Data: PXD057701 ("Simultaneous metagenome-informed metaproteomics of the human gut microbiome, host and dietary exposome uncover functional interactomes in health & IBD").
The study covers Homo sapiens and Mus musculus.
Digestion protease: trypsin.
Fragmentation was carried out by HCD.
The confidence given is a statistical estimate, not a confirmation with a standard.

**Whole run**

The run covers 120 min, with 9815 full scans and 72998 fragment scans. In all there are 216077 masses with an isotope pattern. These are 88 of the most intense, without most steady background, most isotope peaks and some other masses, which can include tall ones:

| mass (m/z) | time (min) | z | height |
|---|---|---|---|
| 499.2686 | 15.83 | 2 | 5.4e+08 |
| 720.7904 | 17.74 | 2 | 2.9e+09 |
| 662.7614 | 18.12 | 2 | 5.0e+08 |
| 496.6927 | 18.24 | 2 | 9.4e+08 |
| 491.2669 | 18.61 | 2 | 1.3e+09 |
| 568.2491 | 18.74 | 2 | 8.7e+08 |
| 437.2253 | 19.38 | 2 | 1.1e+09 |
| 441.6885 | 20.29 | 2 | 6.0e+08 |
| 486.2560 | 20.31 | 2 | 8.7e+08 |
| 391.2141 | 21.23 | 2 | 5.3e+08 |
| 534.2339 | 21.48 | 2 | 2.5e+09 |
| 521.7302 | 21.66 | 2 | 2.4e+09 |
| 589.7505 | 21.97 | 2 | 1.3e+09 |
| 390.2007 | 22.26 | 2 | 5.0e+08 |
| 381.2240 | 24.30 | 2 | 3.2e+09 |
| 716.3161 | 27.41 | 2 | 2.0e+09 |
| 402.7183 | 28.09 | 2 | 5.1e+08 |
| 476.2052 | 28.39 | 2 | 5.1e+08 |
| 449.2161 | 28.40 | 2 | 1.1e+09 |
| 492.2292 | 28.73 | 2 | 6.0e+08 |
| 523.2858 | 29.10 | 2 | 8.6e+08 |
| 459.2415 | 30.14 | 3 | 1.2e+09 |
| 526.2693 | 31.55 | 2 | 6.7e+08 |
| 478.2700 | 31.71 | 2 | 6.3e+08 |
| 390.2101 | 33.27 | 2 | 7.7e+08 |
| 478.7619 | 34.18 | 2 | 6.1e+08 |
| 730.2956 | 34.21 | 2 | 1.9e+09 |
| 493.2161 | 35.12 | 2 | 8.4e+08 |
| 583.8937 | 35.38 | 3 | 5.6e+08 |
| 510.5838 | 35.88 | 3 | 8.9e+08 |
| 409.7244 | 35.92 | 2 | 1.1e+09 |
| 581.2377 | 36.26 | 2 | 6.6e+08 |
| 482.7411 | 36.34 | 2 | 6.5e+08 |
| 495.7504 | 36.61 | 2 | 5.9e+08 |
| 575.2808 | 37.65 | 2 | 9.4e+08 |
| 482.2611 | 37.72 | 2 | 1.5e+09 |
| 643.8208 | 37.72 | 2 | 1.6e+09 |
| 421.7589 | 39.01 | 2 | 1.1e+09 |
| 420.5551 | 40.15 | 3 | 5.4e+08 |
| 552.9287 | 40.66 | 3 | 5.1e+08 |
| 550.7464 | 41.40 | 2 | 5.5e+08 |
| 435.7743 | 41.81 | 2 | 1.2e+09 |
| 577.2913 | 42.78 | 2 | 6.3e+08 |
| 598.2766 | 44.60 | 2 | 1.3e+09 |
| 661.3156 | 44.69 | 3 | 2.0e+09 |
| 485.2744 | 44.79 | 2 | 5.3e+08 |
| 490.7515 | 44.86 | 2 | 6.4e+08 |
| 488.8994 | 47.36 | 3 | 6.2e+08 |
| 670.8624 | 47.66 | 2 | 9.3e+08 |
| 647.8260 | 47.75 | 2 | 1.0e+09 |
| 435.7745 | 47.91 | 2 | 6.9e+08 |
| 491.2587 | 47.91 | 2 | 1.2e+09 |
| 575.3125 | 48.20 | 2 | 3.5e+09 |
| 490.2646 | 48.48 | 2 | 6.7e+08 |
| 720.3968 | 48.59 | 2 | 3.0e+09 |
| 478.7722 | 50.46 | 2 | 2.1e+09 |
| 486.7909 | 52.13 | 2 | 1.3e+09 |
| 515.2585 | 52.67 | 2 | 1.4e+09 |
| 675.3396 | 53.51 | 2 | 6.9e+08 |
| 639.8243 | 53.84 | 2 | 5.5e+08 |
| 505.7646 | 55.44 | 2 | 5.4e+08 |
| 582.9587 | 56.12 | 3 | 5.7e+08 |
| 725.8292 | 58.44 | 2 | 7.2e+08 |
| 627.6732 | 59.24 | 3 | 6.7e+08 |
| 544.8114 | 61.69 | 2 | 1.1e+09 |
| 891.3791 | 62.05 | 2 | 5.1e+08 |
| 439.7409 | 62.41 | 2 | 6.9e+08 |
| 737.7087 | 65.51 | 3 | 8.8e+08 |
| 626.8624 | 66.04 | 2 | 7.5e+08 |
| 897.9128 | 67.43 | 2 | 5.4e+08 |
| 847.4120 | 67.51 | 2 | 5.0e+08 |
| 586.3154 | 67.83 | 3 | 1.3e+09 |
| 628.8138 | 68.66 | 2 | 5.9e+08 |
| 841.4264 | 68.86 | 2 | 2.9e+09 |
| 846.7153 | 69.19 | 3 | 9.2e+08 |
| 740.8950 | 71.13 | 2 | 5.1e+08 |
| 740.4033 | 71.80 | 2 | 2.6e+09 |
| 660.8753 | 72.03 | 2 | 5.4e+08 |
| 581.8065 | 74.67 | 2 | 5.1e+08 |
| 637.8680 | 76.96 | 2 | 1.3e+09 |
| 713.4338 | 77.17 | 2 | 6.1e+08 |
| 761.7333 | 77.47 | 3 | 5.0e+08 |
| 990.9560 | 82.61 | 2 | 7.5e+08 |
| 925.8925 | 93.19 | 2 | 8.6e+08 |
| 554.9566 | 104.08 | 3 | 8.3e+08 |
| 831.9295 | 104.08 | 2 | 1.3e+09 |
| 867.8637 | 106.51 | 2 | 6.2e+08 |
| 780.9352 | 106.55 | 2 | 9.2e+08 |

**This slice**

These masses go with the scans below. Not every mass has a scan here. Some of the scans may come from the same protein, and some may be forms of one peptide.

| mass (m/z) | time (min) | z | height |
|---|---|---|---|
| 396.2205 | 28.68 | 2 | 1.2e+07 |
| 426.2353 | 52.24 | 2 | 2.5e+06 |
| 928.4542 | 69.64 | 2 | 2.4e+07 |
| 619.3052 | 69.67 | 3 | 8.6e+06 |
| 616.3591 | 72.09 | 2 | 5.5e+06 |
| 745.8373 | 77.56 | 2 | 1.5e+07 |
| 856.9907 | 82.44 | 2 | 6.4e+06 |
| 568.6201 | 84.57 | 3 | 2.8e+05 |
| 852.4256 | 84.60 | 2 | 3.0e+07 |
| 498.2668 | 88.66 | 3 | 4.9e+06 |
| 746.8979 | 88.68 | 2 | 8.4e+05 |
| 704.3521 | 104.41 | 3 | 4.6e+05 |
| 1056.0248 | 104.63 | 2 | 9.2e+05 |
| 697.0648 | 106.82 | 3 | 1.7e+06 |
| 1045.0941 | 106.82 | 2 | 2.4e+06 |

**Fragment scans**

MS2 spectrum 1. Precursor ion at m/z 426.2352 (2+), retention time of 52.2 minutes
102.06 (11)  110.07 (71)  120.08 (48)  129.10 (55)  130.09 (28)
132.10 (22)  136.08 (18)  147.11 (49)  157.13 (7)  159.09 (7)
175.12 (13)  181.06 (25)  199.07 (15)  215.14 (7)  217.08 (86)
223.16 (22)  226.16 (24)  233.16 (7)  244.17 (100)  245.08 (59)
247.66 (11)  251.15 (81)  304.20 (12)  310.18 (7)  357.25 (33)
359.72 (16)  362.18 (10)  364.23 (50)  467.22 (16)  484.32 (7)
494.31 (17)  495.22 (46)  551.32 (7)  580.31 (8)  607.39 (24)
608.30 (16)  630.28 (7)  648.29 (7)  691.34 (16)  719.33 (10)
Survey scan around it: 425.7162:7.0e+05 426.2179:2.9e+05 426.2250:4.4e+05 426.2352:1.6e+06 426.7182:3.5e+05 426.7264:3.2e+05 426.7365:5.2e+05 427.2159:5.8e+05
Candidates:
1. DELHLPK (secure)
Source protein: Serine protease inhibitor A3N (Serpina3n, Q91WP6, Mus musculus)
Marked peaks: 244.17 y2; 217.08 a2; 251.15 LH internal; 110.07 H immonium; 245.08 b2; 129.10 y1-H2O; 364.23 LHL internal; 147.11 y1; 495.22 b4; 357.25 y3; 130.09 y1-NH3; 607.39 y5; 226.16 y2-H2O; 223.16 LH-CO internal; 494.31 y4; 608.30 b5; 359.72 y6-H2O 2+; 467.22 a4; 304.20 y5 2+; 102.06 E immonium; 247.66 y4 2+; 580.31 a5

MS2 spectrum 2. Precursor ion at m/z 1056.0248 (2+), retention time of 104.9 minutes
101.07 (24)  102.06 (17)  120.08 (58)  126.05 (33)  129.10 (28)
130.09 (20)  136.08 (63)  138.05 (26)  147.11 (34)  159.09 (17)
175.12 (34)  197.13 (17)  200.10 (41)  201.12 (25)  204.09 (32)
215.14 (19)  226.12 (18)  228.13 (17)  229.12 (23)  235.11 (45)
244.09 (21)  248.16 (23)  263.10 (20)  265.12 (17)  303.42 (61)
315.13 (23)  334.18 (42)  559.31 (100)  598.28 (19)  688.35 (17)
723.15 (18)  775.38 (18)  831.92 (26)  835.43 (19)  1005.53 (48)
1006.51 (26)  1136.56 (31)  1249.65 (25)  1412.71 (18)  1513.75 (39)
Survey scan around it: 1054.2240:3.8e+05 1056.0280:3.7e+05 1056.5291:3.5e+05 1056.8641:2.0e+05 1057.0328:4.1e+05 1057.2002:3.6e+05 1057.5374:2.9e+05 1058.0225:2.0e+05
Candidates:
1. AQDPSVTYLMGLFEPVDTK (secure)
Source protein: Intestinal-type alkaline phosphatase (Iap, P24822, Mus musculus)
Marked peaks: 559.31 y5; 136.08 Y immonium; 120.08 F immonium; 1005.53 y9; 200.10 b2; 1513.75 y13; 147.11 y1; 1136.56 y10; 129.10 y1-H2O; 201.12 VT internal; 1249.65 y11; 101.07 Q immonium; 248.16 y2; 315.13 b3; 244.09 QD internal; 130.09 y1-NH3; 835.43 y7; 598.28 b6; 1412.71 y12; 102.06 E immonium; 265.12 TY internal; 197.13 PV internal; 688.35 y6

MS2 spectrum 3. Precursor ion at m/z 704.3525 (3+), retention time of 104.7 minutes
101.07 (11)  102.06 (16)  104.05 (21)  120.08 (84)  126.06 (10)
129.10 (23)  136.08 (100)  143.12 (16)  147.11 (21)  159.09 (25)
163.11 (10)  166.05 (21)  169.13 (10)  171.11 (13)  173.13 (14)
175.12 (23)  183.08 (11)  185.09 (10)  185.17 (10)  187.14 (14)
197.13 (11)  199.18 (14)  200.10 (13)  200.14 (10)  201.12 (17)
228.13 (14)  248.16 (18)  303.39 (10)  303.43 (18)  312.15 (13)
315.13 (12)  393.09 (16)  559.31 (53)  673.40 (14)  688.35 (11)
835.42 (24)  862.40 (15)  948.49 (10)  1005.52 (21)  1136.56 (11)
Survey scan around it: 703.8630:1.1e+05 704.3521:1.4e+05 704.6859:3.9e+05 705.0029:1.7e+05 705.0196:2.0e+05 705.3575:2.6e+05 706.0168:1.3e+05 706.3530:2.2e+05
The same neutral mass as scan 2, at another charge and at about the same time. Shared peaks include scan 2's b3, y1, y2, y5, y6, y7, y9 and y10.
Candidates:
1. AQDPSVTYLMGLFEPVDTK (secure)
Source protein: Intestinal-type alkaline phosphatase (Iap, P24822, Mus musculus)
Marked peaks: 136.08 Y immonium; 120.08 F immonium; 559.31 y5; 835.42 y7; 129.10 y1-H2O; 104.05 M immonium; 1005.52 y9; 147.11 y1; 248.16 y2; 201.12 VT internal; 102.06 E immonium; 143.12 GL-CO internal; 862.40 b8; 173.13 VT-CO internal; 171.11 GL internal; 200.10 b2; 312.15 PVD internal; 315.13 b3; 101.07 Q immonium; 1136.56 y10; 183.08 b2-NH3; 197.13 PV internal; 688.35 y6; 169.13 PV-CO internal; 185.09 PS internal; 948.49 y8

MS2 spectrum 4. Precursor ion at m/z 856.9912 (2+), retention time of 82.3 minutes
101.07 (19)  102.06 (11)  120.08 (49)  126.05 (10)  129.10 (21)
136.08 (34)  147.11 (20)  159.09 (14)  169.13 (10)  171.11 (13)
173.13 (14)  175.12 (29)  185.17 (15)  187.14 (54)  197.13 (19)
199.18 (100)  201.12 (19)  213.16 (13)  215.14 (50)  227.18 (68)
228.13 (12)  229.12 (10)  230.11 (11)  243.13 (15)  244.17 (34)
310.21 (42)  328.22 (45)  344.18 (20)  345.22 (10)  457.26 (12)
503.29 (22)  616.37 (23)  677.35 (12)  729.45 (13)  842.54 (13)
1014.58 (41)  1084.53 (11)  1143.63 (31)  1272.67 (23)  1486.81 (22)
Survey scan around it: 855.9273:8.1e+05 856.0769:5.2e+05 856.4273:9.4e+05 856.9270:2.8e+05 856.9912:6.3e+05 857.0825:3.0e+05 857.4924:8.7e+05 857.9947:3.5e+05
Candidates:
1. IITLEEGDLILTGTPK (favoured)
2. IITLEEGDIILTGTPK (outside chance)
I/L variants: identical fragment masses.
Source protein: Oxaloacetate tautomerase FAHD1, mitochondrial (Fahd1, Q8R0F8, Mus musculus)
Marked peaks, assuming the first: 199.18 a2; 227.18 b2; 187.14 IT-CO internal; 215.14 IT internal; 328.22 b3; 310.21 b3-H2O; 1014.58 y10; 244.17 y2; 1143.63 y11; 616.37 y6; 1272.67 y12; 1486.81 y14; 503.29 y5; 129.10 y1-H2O; 147.11 y1; 344.18 TLE internal; 197.13 IT-H2O internal; 201.12 DL-CO internal; 243.13 LE internal; 842.54 y8; 729.45 y7; 457.26 ITLE internal; 102.06 E immonium; 229.12 DL internal; 345.22 y3

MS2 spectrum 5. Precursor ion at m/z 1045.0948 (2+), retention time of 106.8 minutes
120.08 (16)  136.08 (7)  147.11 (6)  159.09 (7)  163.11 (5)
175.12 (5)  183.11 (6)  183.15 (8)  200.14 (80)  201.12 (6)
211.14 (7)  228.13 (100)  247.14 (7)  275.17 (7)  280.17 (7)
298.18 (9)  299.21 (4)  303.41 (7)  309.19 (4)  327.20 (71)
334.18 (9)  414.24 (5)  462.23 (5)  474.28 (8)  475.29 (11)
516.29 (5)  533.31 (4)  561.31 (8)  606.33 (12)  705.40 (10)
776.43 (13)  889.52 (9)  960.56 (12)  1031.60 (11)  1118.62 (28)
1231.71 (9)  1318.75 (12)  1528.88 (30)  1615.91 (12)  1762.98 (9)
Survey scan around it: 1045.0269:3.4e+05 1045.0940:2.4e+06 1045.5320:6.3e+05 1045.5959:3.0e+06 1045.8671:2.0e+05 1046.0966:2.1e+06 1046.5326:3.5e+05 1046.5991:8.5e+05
Candidates:
1. NIVFSPLSISAALAVMSLGAK (secure)
Source protein: Serine protease inhibitor A3N (Serpina3n, Q91WP6, Mus musculus)
Marked peaks: 228.13 b2; 200.14 a2; 327.20 b3; 1528.88 y16; 1118.62 y12; 120.08 F immonium; 776.43 y8; 960.56 y10; 606.33 y6; 1615.91 y17; 1318.75 y14; 475.29 y5; 1031.60 y11; 705.40 y7; 298.18 SPL internal; 334.18 VFS internal; 1762.98 y18; 889.52 y9; 1231.71 y13; 561.31 b5; 474.28 b4; 183.15 PL-CO internal; 211.14 PL internal; 275.17 y3; 280.17 SPL-H2O internal; 247.14 VF internal; 201.12 y2-NH3; 147.11 y1; 309.19 b3-H2O; 299.21 a3; 533.31 a5

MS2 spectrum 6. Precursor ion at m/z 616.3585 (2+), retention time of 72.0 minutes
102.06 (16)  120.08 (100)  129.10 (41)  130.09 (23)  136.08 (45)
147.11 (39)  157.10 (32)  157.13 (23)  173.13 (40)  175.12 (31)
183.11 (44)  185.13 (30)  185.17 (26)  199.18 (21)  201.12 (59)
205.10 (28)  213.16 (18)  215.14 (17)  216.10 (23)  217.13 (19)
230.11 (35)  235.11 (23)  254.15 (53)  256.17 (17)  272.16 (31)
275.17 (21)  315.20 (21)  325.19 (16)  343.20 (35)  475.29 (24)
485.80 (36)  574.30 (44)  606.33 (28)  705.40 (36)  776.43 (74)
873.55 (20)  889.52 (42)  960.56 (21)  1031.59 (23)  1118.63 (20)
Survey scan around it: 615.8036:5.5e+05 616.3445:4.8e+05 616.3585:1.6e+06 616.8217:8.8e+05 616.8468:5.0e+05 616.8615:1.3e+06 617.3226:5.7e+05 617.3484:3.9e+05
Compared with scan 5, this peptide measures about 857.47 Da lighter. Recurring here: scan 5's y5, y6, y7, y8, y9, y10, y11 and y12.
Candidates:
1. ISAALAVMSLGAK (secure)
Source protein: Serine protease inhibitor A3N (Serpina3n, Q91WP6, Mus musculus)
Marked peaks: 776.43 y8; 201.12 b2; 254.15 b3-H2O; 183.11 b2-H2O; 889.52 y9; 129.10 y1-H2O; 173.13 a2; 147.11 y1; 705.40 y7; 343.20 b4; 230.11 SAA internal; 272.16 b3; 185.13 AL internal; 606.33 y6; 475.29 y5; 130.09 y1-NH3; 1031.59 y11; 157.13 AL-CO internal; 960.56 y10; 275.17 y3; 315.20 a4; 1118.63 y12; 256.17 AAL internal; 325.19 b4-H2O

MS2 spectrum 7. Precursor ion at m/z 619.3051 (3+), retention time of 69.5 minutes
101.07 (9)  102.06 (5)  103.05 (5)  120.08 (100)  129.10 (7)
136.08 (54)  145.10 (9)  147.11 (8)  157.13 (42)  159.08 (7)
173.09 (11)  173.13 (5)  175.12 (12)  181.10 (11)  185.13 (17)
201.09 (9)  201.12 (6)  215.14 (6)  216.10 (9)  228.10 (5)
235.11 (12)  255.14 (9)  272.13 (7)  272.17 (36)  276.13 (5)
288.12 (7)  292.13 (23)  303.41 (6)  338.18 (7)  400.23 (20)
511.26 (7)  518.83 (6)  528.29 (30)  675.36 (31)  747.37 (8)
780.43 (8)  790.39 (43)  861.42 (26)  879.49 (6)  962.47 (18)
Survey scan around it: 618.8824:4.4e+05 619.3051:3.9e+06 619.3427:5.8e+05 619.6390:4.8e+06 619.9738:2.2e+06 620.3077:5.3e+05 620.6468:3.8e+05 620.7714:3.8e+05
Candidates:
1. ALYQAEAFTADFQQPR (secure)
Source protein: a variant or close relative of Serine protease inhibitor A3N (Serpina3n, Q91WP6, Mus musculus)
Marked peaks: 120.08 F immonium; 136.08 Y immonium; 790.39 y6; 157.13 a2; 272.17 y2; 675.36 y5; 528.29 y4; 861.42 y7; 292.13 YQ internal; 400.23 y3; 962.47 y8; 185.13 b2; 175.12 y1; 173.09 TA internal; 255.14 y2-NH3; 101.07 Q immonium; 145.10 TA-CO internal; 201.09 AE internal; 747.37 b7; 338.18 y5 2+; 272.13 AEA internal; 288.12 TAD internal; 511.26 y4-NH3; 276.13 FQ internal; 102.06 E immonium

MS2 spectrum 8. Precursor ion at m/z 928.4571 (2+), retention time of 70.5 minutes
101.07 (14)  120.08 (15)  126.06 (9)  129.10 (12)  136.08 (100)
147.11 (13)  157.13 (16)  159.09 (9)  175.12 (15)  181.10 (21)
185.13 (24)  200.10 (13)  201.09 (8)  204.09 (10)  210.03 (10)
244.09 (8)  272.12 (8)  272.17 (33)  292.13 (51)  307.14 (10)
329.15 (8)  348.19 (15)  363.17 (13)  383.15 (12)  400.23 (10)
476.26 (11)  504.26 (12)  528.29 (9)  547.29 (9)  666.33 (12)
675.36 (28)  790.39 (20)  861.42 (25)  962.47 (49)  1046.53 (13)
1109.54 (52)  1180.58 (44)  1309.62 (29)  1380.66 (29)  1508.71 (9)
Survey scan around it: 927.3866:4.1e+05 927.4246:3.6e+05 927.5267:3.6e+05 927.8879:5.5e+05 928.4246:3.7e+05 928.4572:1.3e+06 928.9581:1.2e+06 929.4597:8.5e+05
Same neutral mass as scan 7, at another charge. Shared peaks include scan 7's y1, y2, y3, y4, y5, y6, y7 and y8.
Candidates:
1. ALYQAEAFTADFQQPR (secure)
Source protein: a variant or close relative of Serine protease inhibitor A3N (Serpina3n, Q91WP6, Mus musculus)
Marked peaks: 136.08 Y immonium; 1109.54 y9; 292.13 YQ internal; 962.47 y8; 1180.58 y10; 272.17 y2; 1309.62 y11; 1380.66 y12; 675.36 y5; 861.42 y7; 185.13 b2; 790.39 y6; 157.13 a2; 175.12 y1; 348.19 b3; 120.08 F immonium; 101.07 Q immonium; 200.10 QA internal; 363.17 YQA internal; 476.26 b4; 400.23 y3; 547.29 b5; 1508.71 y13; 528.29 y4; 329.15 QAE internal; 272.12 AEA internal; 201.09 AE internal

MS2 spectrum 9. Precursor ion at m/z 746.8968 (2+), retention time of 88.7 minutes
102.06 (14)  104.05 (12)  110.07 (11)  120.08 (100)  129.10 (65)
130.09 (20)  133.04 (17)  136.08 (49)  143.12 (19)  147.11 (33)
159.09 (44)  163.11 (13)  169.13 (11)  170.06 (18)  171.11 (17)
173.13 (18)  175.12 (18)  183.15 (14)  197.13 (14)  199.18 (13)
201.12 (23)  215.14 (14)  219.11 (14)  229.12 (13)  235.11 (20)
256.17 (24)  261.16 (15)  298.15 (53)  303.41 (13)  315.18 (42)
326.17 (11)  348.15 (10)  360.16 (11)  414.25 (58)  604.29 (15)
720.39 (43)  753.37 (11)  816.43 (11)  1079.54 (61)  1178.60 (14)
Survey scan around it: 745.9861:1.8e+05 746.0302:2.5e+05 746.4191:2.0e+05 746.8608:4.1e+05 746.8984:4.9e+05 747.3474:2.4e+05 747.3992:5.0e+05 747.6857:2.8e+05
Candidates:
1. WKVPFDPLDTFK (probable)
Source protein: Serine protease inhibitor A3N (Serpina3n, Q91WP6, Mus musculus)
Marked peaks: 120.08 F immonium; 129.10 y1-H2O; 1079.54 y9; 414.25 b3; 298.15 b2-NH3; 159.09 W immonium; 720.39 y6; 315.18 b2; 147.11 y1; 201.12 LD-CO internal; 130.09 y1-NH3; 1178.60 y10; 197.13 VP internal; 229.12 LD internal; 360.16 PFD internal; 169.13 VP-CO internal; 326.17 DPL internal

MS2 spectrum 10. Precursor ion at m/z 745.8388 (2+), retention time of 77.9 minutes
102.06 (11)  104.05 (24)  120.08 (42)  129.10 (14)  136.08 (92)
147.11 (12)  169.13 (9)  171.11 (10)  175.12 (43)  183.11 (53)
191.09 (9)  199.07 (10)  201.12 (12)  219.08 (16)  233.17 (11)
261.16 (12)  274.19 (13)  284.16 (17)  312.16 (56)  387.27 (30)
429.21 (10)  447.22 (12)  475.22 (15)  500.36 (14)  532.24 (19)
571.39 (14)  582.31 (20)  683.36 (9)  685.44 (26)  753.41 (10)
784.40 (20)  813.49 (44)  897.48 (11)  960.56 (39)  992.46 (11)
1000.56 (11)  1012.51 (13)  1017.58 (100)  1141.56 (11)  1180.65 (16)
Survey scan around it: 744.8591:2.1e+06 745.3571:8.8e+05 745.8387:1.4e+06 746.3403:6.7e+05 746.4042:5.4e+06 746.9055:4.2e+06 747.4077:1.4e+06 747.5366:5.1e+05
Candidates:
1. MSMEDLTTPYFR (secure)
Source protein: Serine protease inhibitor A3N (Serpina3n, Q91WP6, Mus musculus)
Marked peaks: 136.08 Y immonium; 175.12 y1; 120.08 F immonium; 104.05 M immonium; 784.40 y6; 582.31 y4; 219.08 b2; 1012.51 y8; 897.48 y7; 1141.56 y9; 102.06 E immonium; 191.09 a2; 683.36 y5

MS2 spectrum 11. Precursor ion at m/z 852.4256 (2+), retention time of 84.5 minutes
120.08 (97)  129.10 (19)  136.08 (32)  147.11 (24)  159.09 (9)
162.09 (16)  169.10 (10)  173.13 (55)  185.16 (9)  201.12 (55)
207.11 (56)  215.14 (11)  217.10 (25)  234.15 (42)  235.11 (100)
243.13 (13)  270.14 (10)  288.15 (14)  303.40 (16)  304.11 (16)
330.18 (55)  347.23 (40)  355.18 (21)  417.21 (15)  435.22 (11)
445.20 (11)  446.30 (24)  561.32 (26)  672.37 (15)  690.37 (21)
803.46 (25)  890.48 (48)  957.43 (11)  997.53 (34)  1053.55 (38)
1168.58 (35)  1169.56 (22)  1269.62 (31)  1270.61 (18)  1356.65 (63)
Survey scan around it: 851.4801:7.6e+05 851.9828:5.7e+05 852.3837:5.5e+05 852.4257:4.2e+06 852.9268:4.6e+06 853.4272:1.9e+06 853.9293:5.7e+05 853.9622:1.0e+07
Candidates:
1. FSISTDYSLEDVLSK (secure)
Source protein: Serine protease inhibitor A3N (Serpina3n, Q91WP6, Mus musculus)
Marked peaks: 235.11 b2; 120.08 F immonium; 1356.65 y12; 207.11 a2; 330.18 b3-H2O; 173.13 SI-CO internal; 201.12 SI internal; 890.48 y8; 234.15 y2; 347.23 y3; 1053.55 y9; 1168.58 y10; 136.08 Y immonium; 1269.62 y11; 561.32 y5; 803.46 y7; 217.10 b2-H2O; 147.11 y1; 446.30 y4; 690.37 y6; 129.10 y1-H2O; 304.11 STD internal; 417.21 b4-H2O; 672.37 y6-H2O; 288.15 SIS internal; 243.13 LE internal; 445.20 SLED internal; 435.22 b4; 215.14 LE-CO internal; 270.14 SIS-H2O internal

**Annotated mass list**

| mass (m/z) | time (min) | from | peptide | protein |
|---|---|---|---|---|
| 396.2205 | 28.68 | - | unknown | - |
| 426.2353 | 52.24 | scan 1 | DELHLPK | Serpina3n |
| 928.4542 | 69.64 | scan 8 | ALYQAEAFTADFQQPR | a variant or close relative of Serpina3n |
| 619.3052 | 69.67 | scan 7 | ALYQAEAFTADFQQPR | a variant or close relative of Serpina3n |
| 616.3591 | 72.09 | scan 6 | ISAALAVMSLGAK | Serpina3n |
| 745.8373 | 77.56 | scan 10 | MSMEDLTTPYFR | Serpina3n |
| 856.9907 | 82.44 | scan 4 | IITLEEGDLILTGTPK (I or L uncertain) | Fahd1 |
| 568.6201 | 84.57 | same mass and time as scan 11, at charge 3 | FSISTDYSLEDVLSK | Serpina3n |
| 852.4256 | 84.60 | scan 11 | FSISTDYSLEDVLSK | Serpina3n |
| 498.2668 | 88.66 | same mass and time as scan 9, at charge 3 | WKVPFDPLDTFK | Serpina3n |
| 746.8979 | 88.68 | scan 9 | WKVPFDPLDTFK | Serpina3n |
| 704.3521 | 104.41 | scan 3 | AQDPSVTYLMGLFEPVDTK | Iap |
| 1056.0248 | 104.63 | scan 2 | AQDPSVTYLMGLFEPVDTK | Iap |
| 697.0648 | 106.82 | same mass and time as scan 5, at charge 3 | NIVFSPLSISAALAVMSLGAK | Serpina3n |
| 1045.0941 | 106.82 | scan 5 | NIVFSPLSISAALAVMSLGAK | Serpina3n |

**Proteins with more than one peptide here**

- Scans 1, 5, 6, 7, 8, 9, 10 and 11: 7 peptides of Serine protease inhibitor A3N (Serpina3n, Q91WP6, Mus musculus) or of its close relatives.